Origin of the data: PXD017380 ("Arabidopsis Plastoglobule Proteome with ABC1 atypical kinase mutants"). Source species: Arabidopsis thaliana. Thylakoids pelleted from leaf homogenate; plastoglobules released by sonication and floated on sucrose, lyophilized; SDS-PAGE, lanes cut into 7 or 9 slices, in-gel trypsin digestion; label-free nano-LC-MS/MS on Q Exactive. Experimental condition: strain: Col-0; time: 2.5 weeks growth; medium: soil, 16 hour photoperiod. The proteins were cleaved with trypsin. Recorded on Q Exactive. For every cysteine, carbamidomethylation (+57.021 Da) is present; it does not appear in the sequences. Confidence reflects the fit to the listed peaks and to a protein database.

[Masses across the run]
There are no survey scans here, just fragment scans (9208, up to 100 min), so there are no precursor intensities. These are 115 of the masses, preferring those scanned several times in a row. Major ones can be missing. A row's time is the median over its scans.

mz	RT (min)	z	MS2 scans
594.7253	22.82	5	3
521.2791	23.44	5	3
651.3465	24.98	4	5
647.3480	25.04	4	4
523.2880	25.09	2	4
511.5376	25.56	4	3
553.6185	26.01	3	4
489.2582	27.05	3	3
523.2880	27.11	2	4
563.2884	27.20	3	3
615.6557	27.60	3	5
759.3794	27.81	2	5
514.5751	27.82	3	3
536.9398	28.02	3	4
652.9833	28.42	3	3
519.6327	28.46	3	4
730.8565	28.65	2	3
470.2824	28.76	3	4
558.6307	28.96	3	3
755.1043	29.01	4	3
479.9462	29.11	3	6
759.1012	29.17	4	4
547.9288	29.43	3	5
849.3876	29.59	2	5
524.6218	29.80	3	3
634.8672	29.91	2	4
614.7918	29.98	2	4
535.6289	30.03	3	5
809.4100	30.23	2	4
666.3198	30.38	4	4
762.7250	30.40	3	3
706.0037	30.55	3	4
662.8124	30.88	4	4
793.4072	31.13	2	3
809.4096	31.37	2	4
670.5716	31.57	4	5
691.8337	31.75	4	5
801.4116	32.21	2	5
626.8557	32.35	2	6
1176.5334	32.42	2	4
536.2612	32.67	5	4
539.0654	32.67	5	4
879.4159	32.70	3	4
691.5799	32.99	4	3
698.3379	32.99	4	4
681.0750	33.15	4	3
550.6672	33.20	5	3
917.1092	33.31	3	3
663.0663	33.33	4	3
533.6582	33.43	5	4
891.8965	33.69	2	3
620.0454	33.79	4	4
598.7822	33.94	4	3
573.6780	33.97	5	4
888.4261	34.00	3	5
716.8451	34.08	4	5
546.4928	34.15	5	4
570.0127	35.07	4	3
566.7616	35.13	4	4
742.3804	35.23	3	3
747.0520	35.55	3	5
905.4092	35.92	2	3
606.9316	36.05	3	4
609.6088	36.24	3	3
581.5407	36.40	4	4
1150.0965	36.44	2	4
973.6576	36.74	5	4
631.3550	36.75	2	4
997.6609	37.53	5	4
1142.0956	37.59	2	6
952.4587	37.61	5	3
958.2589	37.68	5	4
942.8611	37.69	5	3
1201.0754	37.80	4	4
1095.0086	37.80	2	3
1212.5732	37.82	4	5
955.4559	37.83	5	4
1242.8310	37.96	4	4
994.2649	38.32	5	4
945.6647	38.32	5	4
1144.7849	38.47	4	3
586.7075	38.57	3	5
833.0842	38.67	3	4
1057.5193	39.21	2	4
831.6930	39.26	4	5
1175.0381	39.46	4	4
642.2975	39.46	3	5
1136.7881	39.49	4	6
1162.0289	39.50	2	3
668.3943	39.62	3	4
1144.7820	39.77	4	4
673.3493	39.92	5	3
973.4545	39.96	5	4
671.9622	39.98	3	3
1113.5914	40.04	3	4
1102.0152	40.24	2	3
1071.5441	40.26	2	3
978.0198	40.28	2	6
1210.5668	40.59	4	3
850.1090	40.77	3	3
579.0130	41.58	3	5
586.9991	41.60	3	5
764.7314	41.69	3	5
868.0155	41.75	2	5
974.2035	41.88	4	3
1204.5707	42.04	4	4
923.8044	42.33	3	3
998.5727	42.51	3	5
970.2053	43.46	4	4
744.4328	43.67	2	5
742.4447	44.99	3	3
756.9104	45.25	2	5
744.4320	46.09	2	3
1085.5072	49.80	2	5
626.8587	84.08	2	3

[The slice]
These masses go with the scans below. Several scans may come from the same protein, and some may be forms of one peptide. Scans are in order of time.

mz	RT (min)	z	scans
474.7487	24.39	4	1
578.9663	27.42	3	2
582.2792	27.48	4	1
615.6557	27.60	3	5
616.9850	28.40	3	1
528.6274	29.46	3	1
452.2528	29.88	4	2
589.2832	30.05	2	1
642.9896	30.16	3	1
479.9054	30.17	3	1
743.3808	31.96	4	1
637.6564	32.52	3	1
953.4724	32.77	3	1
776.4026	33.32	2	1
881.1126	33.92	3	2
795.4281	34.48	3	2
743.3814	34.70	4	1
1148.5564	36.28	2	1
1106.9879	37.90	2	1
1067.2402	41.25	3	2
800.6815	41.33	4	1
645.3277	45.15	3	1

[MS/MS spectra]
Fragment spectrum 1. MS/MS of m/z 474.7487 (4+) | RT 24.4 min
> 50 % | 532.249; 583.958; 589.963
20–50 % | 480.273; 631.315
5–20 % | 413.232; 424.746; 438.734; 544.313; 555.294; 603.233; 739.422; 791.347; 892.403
Peak identities: 532.249 is y6 | 631.315 is y7 | 791.347 is y8 | 892.403 is y9 | 589.963 is y17 3+ | 544.313 is b10-H2O 2+
ID: KPARLPGFHTCVGGGGER
Probability correct: 0.90
Source protein: Monodehydroascorbate reductase, chloroplastic/mitochondrial (MDAR5, P92947)

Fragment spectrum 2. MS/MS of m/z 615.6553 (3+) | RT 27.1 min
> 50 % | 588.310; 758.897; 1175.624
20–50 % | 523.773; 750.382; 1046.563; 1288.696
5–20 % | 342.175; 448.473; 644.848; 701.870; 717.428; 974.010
Peak identities: 1046.563 is y11 | 1175.624 is y12 | 588.310 is y12 2+ | 1288.696 is y13 | 644.848 is y13 2+ | 701.870 is y14 2+ | 758.897 is y15 2+ | 750.382 is y15-NH3 2+
ID: GASINNLEAGSDGRVSAVK
Probability correct: 0.90
Source protein: Monodehydroascorbate reductase, chloroplastic/mitochondrial (MDAR5, P92947)

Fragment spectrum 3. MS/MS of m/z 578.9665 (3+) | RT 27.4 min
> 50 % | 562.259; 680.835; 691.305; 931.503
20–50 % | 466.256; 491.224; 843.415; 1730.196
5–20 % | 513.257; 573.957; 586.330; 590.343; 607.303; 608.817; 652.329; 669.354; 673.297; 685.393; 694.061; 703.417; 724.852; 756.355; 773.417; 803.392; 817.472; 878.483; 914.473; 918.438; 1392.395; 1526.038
Peak identities: 491.224 is y5 | 562.259 is y6 | 691.305 is y7 | 918.438 is y9 | 680.835 is y14 2+ | 703.417 is b7 | 817.472 is b8 | 931.503 is b9 | 466.256 is b9 2+ | 673.297 is y7-H2O | 914.473 is b9-NH3
ID: FVKGASINNLEAGSDGR
Probability correct: 0.90
Source protein: Monodehydroascorbate reductase, chloroplastic/mitochondrial (MDAR5, P92947)

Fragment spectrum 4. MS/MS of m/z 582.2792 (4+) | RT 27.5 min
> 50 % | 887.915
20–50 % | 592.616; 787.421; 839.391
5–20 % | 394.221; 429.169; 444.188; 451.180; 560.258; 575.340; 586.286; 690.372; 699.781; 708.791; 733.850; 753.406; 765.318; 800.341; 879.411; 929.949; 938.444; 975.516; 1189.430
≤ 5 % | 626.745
Peak identities: 575.340 is y5 | 690.372 is y6 | 787.421 is y7 | 975.516 is y9 | 839.391 is y15 2+ | 887.915 is y16 2+ | 938.444 is y17 2+ | 879.411 is y16-NH3 2+
ID: SSLYTPPDHSHESTPDSELVK
Probability correct: 0.90
Source protein: Protein arginine methyltransferase NDUFAF7 (AXX17_At3g31350, A0A178VC13)

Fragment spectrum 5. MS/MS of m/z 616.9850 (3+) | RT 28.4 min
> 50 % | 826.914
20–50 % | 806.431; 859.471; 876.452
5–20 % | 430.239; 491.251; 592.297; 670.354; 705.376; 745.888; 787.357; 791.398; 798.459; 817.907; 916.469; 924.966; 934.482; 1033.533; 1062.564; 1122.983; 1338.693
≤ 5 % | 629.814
Peak identities: 491.251 is y5 | 592.297 is y6 | 705.376 is y7 | 806.431 is y8 | 934.482 is y9 | 1062.564 is y10 | 1338.693 is y12 | 791.398 is y15 2+ | 826.914 is y16 2+ | 876.452 is y17 2+ | 787.357 is b8 | 916.469 is y9-H2O | 817.907 is y16-H2O 2+
ID: PVAGADFEKQTLTTDAGK
Probability correct: 0.99
Source protein: Monodehydroascorbate reductase, chloroplastic/mitochondrial (MDAR5, P92947)

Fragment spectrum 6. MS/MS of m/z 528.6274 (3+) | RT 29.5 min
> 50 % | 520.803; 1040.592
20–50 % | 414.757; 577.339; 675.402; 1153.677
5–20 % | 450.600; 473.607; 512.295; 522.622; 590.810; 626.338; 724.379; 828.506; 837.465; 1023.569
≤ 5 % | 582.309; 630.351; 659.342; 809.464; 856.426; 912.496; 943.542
Peak identities: 828.506 is y7 | 414.757 is y7 2+ | 943.542 is y8 | 1040.592 is y9 | 520.803 is y9 2+ | 1153.677 is y10 | 577.339 is y10 2+ | 675.402 is y12 2+ | 1023.569 is y9-NH3 | 512.295 is y9-NH3 2+ | 522.622 is prec-H2O 3+ | 724.379 is internal PDNRLQ
ID: M(+15.99)SPVLPDNRLQIGK
Probability correct: 0.90
Source protein: Cell division protein FtsZ homolog 2-1, chloroplastic (FTSZ2-1, O82533)

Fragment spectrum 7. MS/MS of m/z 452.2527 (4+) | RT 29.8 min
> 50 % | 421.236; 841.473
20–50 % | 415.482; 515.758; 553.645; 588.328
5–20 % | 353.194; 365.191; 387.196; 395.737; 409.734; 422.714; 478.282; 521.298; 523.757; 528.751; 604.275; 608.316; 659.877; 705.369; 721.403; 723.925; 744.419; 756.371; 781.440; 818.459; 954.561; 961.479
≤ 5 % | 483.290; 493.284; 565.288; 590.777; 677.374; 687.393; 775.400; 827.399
Peak identities: 588.328 is y4 | 687.393 is y5 | 744.419 is y6 | 841.473 is y7 | 421.236 is y7 2+ | 954.561 is y8 | 659.877 is y12 2+ | 723.925 is y13 2+ | 781.440 is y14 2+ | 521.298 is y14 3+ | 553.645 is y15 3+ | 415.482 is y15 4+
ID: FPDKIGGHLPGVHYIR
Probability correct: 0.99
Source protein: Monodehydroascorbate reductase, chloroplastic/mitochondrial (MDAR5, P92947)

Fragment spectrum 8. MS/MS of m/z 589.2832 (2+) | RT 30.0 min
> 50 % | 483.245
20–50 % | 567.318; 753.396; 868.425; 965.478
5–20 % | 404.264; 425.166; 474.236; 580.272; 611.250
Peak identities: 567.318 is y4 | 753.396 is y5 | 868.425 is y6 | 965.478 is y7 | 483.245 is y7 2+ | 425.166 is b4 | 611.250 is b5 | 474.236 is y7-H2O 2+ | 580.272 is prec-H2O 2+
ID: (-17.03)-QTPDWYKEK
Probability correct: 0.99
Source protein: Monodehydroascorbate reductase, chloroplastic/mitochondrial (MDAR5, P92947)

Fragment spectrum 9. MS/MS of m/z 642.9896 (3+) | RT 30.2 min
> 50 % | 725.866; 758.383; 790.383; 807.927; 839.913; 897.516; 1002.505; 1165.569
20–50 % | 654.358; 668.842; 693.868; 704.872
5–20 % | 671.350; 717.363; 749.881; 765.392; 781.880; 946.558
Peak identities: 946.558 is y8 | 668.842 is y12 2+ | 725.866 is y13 2+ | 790.383 is y14 2+ | 839.913 is y15 2+ | 693.868 is y13-CH4SO 2+ | 758.383 is y14-CH4SO 2+ | 781.880 is y14-NH3 2+
ID: TFVENGM(+15.99)ADGRLCIVTK
Probability correct: 0.90
Source protein: Monodehydroascorbate reductase, chloroplastic/mitochondrial (MDAR5, P92947)

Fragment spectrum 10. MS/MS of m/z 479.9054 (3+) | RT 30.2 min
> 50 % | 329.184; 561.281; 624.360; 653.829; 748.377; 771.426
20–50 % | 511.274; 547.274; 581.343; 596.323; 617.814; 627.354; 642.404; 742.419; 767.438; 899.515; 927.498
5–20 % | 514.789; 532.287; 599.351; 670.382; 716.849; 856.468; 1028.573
Peak identities: 511.274 is y4 | 624.360 is y5 | 771.426 is y6 | 899.515 is y7 | 1028.573 is y8 | 514.789 is y8 2+ | 596.323 is y9 2+ | 653.829 is y10 2+
ID: MDYEKFIQAHR
Probability correct: 0.99
Source protein: Glucose-1-phosphate adenylyltransferase small subunit, chloroplastic (APS1, P55228)
Another precursor seems to contribute: VINALANPIDGRGK (3+), giving 532.287 is y5 | 742.419 is y7 | 856.468 is y8 | 927.498 is y9

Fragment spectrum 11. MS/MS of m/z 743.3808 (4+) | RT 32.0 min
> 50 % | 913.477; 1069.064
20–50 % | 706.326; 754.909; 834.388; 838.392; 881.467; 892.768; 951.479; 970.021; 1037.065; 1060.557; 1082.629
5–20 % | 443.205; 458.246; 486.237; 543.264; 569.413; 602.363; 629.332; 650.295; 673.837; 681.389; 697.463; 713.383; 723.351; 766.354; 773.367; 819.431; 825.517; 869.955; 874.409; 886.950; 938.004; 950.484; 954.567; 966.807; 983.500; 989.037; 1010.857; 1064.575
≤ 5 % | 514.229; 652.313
Peak identities: 602.363 is y10 2+ | 681.389 is y12 2+ | 754.909 is y13 2+ | 819.431 is y14 2+ | 869.955 is y15 2+ | 913.477 is y16 2+ | 970.021 is y17 2+ | 1069.064 is y19 2+ | 486.237 is b5 | 543.264 is b6 | 706.326 is b7 | 834.388 is b8 | 1037.065 is y19-CH4SO 2+ | 1060.557 is y19-NH3 2+ | 458.246 is a5
ID: MPSAVGYQPTLSTEM(+15.99)GTLQERITSTKK
Probability correct: 0.90
Source protein: ATP synthase subunit beta, chloroplastic (atpB, P19366)

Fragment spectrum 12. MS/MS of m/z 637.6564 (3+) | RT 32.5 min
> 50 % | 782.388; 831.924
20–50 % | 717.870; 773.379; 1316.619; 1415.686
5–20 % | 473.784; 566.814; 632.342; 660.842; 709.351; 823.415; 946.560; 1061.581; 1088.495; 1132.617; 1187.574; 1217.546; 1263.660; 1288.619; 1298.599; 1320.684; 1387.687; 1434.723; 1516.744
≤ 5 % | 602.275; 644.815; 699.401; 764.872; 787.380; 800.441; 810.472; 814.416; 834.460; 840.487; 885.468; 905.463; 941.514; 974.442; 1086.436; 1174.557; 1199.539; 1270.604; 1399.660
Relative to scan 9, the neutral mass is about 16.00 Da lighter. Shared peaks include scan 9's y8. Moved by the same mass, divided by the ion's charge: that scan's y12 2+ to 660.842, y13 2+ to 717.870, y14 2+ to 782.388, y15 2+ to 831.924.
Peak identities: 946.560 is y8 | 473.784 is y8 2+ | 1061.581 is y9 | 1132.617 is y10 | 566.814 is y10 2+ | 1263.660 is y11 | 632.342 is y11 2+ | 1320.684 is y12 | 660.842 is y12 2+ | 1434.723 is y13 | 717.870 is y13 2+ | 782.388 is y14 2+ | 831.924 is y15 2+ | 905.463 is y16 2+ | 709.351 is y13-NH3 2+ | 773.379 is y14-H2O 2+ | 823.415 is y15-NH3 2+
ID: TFVENGMADGRLCIVTK
Probability correct: 0.99
Source protein: Monodehydroascorbate reductase, chloroplastic/mitochondrial (MDAR5, P92947)

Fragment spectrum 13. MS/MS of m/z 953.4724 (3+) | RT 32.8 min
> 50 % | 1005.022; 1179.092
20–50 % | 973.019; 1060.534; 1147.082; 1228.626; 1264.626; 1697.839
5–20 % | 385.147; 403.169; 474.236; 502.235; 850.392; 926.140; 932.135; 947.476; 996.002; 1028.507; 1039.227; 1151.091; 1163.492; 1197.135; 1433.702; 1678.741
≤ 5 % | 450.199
Peak identities: 1697.839 is y15 | 1005.022 is y18 2+ | 1179.092 is y21 2+ | 1228.626 is y22 2+ | 403.169 is b4 | 502.235 is b5 | 850.392 is b8 | 973.019 is y18-CH4SO 2+ | 996.002 is y18-H2O 2+ | 1060.534 is y19-NH3 2+ | 932.135 is prec-CH4SO 3+ | 947.476 is prec-H2O 3+
ID: M(+15.99)PSAVGYQPTLSTEM(+15.99)GTLQERITSTK
Probability correct: 0.60
Next best: something unlisted (0.40)
Source protein: ATP synthase subunit beta, chloroplastic (atpB, P19366), if the peptide is right

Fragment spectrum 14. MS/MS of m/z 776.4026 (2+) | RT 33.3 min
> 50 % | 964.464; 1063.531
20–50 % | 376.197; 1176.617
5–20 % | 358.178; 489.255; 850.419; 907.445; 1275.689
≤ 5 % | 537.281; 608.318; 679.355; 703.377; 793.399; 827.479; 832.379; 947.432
Peak identities: 537.281 is y5 | 608.318 is y6 | 679.355 is y7 | 793.399 is y8 | 850.419 is y9 | 907.445 is y10 | 964.464 is y11 | 1063.531 is y12 | 1176.617 is y13 | 1275.689 is y14 | 947.432 is y11-NH3 | 358.178 is b3-H2O
ID: EFVIVGGGNAAGYAAR
Probability correct: 0.99
Source protein: Monodehydroascorbate reductase, chloroplastic/mitochondrial (MDAR5, P92947)

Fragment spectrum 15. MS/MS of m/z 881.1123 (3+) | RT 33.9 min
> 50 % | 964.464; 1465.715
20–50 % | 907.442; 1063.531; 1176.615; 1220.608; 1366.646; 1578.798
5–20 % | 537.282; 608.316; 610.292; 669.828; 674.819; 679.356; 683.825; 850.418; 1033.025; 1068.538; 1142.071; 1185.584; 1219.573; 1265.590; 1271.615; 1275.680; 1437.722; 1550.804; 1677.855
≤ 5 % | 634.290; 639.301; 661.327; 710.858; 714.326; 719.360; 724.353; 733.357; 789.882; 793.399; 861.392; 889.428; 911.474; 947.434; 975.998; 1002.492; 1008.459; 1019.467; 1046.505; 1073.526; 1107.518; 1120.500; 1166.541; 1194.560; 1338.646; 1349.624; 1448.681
Against scan 14, this peptide measures about 1089.52 Da heavier. Shared peaks include scan 14's y7, y8, y9, y10, y11, y12, y13 and y14.
Peak identities: 537.282 is y5 | 608.316 is y6 | 679.356 is y7 | 793.399 is y8 | 850.418 is y9 | 907.442 is y10 | 964.464 is y11 | 1063.531 is y12 | 1176.615 is y13 | 1275.680 is y14 | 911.474 is y18 2+ | 975.998 is y19 2+ | 1033.025 is y20 2+ | 1068.538 is y21 2+ | 1142.071 is y22 2+ | 1185.584 is y23 2+ | 1271.615 is y25 2+ | 1219.573 is b11 | 610.292 is b11 2+ | 1366.646 is b12 | 683.825 is b12 2+ | 1465.715 is b13 | 733.357 is b13 2+ | 1578.798 is b14 | 1677.855 is b15 | 947.434 is y11-NH3 | 1046.505 is y12-NH3 | 1349.624 is b12-NH3 | 674.819 is b12-H2O 2+ | 1448.681 is b13-NH3 | 724.353 is b13-H2O 2+ | 1338.646 is a12 | 1437.722 is a13 | 1550.804 is a14
ID: VTASFANENREFVIVGGGNAAGYAAR
Probability correct: 0.99
Source protein: Monodehydroascorbate reductase, chloroplastic/mitochondrial (MDAR5, P92947)

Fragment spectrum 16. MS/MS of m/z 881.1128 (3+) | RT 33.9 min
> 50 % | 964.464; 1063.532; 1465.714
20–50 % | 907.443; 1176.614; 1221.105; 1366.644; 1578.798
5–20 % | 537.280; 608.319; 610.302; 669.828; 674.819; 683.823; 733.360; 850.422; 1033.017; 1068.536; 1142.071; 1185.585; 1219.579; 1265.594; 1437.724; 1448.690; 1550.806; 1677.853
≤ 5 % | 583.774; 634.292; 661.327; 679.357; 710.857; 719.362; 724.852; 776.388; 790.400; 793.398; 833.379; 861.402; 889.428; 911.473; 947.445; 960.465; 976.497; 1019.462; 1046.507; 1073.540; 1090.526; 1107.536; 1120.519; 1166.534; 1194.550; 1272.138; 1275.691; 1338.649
The same precursor as scan 15 and at about the same time. The peaks in common include scan 15's y12, y13, y14, y18 2+, y20 2+, y21 2+, y22 2+ and y23 2+.
Peak identities: 537.280 is y5 | 608.319 is y6 | 679.357 is y7 | 793.398 is y8 | 850.422 is y9 | 907.443 is y10 | 964.464 is y11 | 1063.532 is y12 | 1176.614 is y13 | 1275.691 is y14 | 911.473 is y18 2+ | 1033.017 is y20 2+ | 1068.536 is y21 2+ | 1142.071 is y22 2+ | 1185.585 is y23 2+ | 1221.105 is y24 2+ | 1090.526 is b10 | 1219.579 is b11 | 1366.644 is b12 | 683.823 is b12 2+ | 1465.714 is b13 | 733.360 is b13 2+ | 1578.798 is b14 | 1677.853 is b15 | 947.445 is y11-NH3 | 1046.507 is y12-NH3 | 674.819 is b12-H2O 2+ | 1448.690 is b13-NH3 | 724.852 is b13-NH3 2+ | 1338.649 is a12 | 1437.724 is a13 | 1550.806 is a14
ID: VTASFANENREFVIVGGGNAAGYAAR
Probability correct: 0.99
Source protein: Monodehydroascorbate reductase, chloroplastic/mitochondrial (MDAR5, P92947)

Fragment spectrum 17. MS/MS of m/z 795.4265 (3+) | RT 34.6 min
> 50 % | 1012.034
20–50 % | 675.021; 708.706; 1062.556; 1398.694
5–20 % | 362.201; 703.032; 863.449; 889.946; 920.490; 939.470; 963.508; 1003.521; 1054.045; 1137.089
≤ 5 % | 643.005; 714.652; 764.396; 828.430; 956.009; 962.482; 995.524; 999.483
Peak identities: 1398.694 is y11 | 863.449 is y14 2+ | 963.508 is y16 2+ | 1012.034 is y17 2+ | 675.021 is y17 3+ | 1062.556 is y18 2+ | 708.706 is y18 3+ | 920.490 is b15 2+ | 1003.521 is y17-NH3 2+ | 1054.045 is y18-NH3 2+
ID: LFTPSLAQKYEELYRQNGVK
Probability correct: 0.90
Source protein: Monodehydroascorbate reductase, chloroplastic/mitochondrial (MDAR5, P92947)

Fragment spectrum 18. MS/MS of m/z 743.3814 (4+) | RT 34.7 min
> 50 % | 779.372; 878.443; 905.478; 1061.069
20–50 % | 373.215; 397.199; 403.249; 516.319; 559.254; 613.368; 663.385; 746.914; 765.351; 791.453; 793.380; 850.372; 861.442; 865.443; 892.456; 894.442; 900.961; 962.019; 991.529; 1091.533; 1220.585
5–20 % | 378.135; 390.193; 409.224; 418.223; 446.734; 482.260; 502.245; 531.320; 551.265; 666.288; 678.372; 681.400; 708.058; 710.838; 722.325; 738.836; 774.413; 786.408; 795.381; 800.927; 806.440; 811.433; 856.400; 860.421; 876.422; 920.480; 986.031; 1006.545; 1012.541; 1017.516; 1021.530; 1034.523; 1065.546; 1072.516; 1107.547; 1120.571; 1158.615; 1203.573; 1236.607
Peak identities: 681.400 is y12 2+ | 746.914 is y13 2+ | 811.433 is y14 2+ | 905.478 is y16 2+ | 962.019 is y17 2+ | 1012.541 is y18 2+ | 1061.069 is y19 2+ | 559.254 is b6 | 722.325 is b7 | 850.372 is b8
ID: M(+15.99)PSAVGYQPTLSTEMGTLQERITSTKK
Probability correct: 0.90
Source protein: ATP synthase subunit beta, chloroplastic (atpB, P19366)

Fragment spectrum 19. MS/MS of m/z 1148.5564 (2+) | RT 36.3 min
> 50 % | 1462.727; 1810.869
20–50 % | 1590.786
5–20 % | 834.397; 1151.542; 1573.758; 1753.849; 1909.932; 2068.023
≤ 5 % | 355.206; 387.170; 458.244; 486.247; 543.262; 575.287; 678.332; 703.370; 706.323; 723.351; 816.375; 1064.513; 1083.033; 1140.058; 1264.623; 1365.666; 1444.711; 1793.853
Against scan 11, this peptide measures about 674.40 Da lighter. Shared peaks include that scan's b5, b6 and b7.
Peak identities: 703.370 is y6 | 1064.513 is y9 | 1151.542 is y10 | 1264.623 is y11 | 1365.666 is y12 | 1462.727 is y13 | 1590.786 is y14 | 1753.849 is y15 | 1810.869 is y16 | 1909.932 is y17 | 2068.023 is y19 | 1083.033 is y20 2+ | 387.170 is b4 | 486.247 is b5 | 543.262 is b6 | 706.323 is b7 | 1444.711 is y13-H2O | 723.351 is y13-NH3 2+ | 1573.758 is y14-NH3 | 1793.853 is y16-NH3 | 816.375 is b8-H2O | 458.244 is a5 | 678.332 is a7 | 575.287 is internal PSAVGY
ID: MPSAVGYQPTLSTEMGTLQER
Probability correct: 0.99
Source protein: ATP synthase subunit beta, chloroplastic (atpB, P19366)

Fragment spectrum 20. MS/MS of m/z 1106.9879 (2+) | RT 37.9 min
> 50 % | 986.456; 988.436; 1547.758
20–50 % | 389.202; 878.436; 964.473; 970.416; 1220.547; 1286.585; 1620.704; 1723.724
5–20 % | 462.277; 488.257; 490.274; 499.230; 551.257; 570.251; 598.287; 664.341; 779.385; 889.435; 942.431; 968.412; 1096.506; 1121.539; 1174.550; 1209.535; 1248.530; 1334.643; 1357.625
Peak identities: nothing assigned
ID: unidentified

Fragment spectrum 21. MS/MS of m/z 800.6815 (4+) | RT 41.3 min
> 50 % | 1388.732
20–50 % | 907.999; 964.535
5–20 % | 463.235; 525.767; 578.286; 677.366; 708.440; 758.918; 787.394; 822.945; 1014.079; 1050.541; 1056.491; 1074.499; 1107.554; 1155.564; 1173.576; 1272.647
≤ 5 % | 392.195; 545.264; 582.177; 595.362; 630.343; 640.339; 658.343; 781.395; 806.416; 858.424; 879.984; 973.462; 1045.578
Peak identities: 392.195 is y3 | 463.235 is y4 | 677.366 is y6 | 806.416 is y7 | 1050.541 is y9 | 525.767 is y9 2+ | 1107.554 is y10 | 1388.732 is y13 | 758.918 is y14 2+ | 822.945 is y16 2+ | 907.999 is y18 2+ | 964.535 is y19 2+ | 1014.079 is y20 2+ | 545.264 is b6 | 658.343 is b7 | 787.394 is b8 | 858.424 is b9 | 973.462 is b10 | 1074.499 is b11 | 1173.576 is b12 | 1272.647 is b13 | 640.339 is b7-H2O | 1056.491 is b11-H2O | 1155.564 is b12-H2O
ID: LADGSTIEADTVVIGIGAKPAIGPFETLAMNK
Probability correct: 0.99
Source protein: Monodehydroascorbate reductase, chloroplastic/mitochondrial (MDAR5, P92947)

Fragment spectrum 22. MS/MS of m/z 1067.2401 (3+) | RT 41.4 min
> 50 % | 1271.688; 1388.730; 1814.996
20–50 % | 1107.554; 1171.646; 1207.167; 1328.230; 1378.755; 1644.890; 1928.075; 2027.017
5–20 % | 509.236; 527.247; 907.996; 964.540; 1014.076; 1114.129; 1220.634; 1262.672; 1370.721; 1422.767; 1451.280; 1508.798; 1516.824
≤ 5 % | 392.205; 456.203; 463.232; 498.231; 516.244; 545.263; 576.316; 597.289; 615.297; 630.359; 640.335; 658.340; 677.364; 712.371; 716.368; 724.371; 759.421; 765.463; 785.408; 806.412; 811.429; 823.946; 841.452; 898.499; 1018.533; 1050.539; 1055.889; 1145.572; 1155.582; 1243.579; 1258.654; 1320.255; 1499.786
The same neutral mass as scan 21, in a different charge state and at about the same time. Recurring here: scan 21's y6, y7, y9, y10, y13, y18 2+, y19 2+ and y20 2+.
Peak identities: 463.232 is y4 | 576.316 is y5 | 677.364 is y6 | 806.412 is y7 | 1050.539 is y9 | 1107.554 is y10 | 1220.634 is y11 | 1388.730 is y13 | 1516.824 is y14 | 1644.890 is y16 | 1814.996 is y18 | 907.996 is y18 2+ | 1928.075 is y19 | 964.540 is y19 2+ | 1014.076 is y20 2+ | 1114.129 is y22 2+ | 1171.646 is y23 2+ | 1207.167 is y24 2+ | 1271.688 is y25 2+ | 1328.230 is y26 2+ | 1378.755 is y27 2+ | 545.263 is b6 | 658.340 is b7 | 1370.721 is y13-H2O | 1499.786 is y14-NH3 | 1262.672 is y25-H2O 2+ | 527.247 is b6-H2O | 640.335 is b7-H2O
ID: LADGSTIEADTVVIGIGAKPAIGPFETLAMNK
Probability correct: 0.99
Source protein: Monodehydroascorbate reductase, chloroplastic/mitochondrial (MDAR5, P92947)

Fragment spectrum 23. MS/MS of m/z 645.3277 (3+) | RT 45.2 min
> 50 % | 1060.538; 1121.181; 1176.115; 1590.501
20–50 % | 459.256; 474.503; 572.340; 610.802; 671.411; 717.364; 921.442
Peak identities: 459.256 is y4 | 572.340 is y5 | 671.411 is y6 | 1060.538 is y9
ID: GGPISVAEYMEEVLTNPK
Probability correct: 0.60
Next best: something unlisted (0.40)
Source protein: Protein arginine methyltransferase NDUFAF7 (AXX17_At3g31350, A0A178VC13), if the peptide is right

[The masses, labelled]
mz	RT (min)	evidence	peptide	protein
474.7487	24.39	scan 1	KPARLPGFHTCVGGGGER	MDAR5
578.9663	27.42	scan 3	FVKGASINNLEAGSDGR	MDAR5
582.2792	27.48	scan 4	SSLYTPPDHSHESTPDSELVK	Protein arginine methyltransferase NDUFAF7 (A0A178VC13)
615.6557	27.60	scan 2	GASINNLEAGSDGRVSAVK	MDAR5
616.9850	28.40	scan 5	PVAGADFEKQTLTTDAGK	MDAR5
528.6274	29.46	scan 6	M(+15.99)SPVLPDNRLQIGK	FTSZ2-1
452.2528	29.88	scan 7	FPDKIGGHLPGVHYIR	MDAR5
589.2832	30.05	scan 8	(-17.03)-QTPDWYKEK	MDAR5
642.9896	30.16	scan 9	TFVENGM(+15.99)ADGRLCIVTK	MDAR5
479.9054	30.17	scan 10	MDYEKFIQAHR	APS1
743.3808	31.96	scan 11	MPSAVGYQPTLSTEM(+15.99)GTLQERITSTKK	atpB
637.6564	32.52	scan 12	TFVENGMADGRLCIVTK	MDAR5
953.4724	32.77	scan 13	M(+15.99)PSAVGYQPTLSTEM(+15.99)GTLQERITSTK (uncertain)	atpB, if the peptide is right
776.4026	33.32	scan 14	EFVIVGGGNAAGYAAR	MDAR5
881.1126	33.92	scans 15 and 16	VTASFANENREFVIVGGGNAAGYAAR	MDAR5
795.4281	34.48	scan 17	LFTPSLAQKYEELYRQNGVK	MDAR5
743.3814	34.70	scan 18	M(+15.99)PSAVGYQPTLSTEMGTLQERITSTKK	atpB
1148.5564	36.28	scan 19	MPSAVGYQPTLSTEMGTLQER	atpB
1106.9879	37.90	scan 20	unlabelled	-
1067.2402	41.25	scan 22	LADGSTIEADTVVIGIGAKPAIGPFETLAMNK	MDAR5
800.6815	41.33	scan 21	LADGSTIEADTVVIGIGAKPAIGPFETLAMNK	MDAR5
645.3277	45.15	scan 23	GGPISVAEYMEEVLTNPK (uncertain)	Protein arginine methyltransferase NDUFAF7 (A0A178VC13), if the peptide is right

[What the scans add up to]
- Scans 1, 2, 3, 5, 7, 8, 9, 12, 14, 15, 16, 17, 21 and 22: 11 peptides of Monodehydroascorbate reductase, chloroplastic/mitochondrial (MDAR5, P92947). These scans cover residues 52-94, 116-142, 151-168, 186-201 and 255-328 of its 493 residues.
- Scans 11, 18 and 19: 2 peptides of ATP synthase subunit beta, chloroplastic (atpB, P19366). These scans cover residues 292-318 of its 498 residues. Scan 13 may belong here too.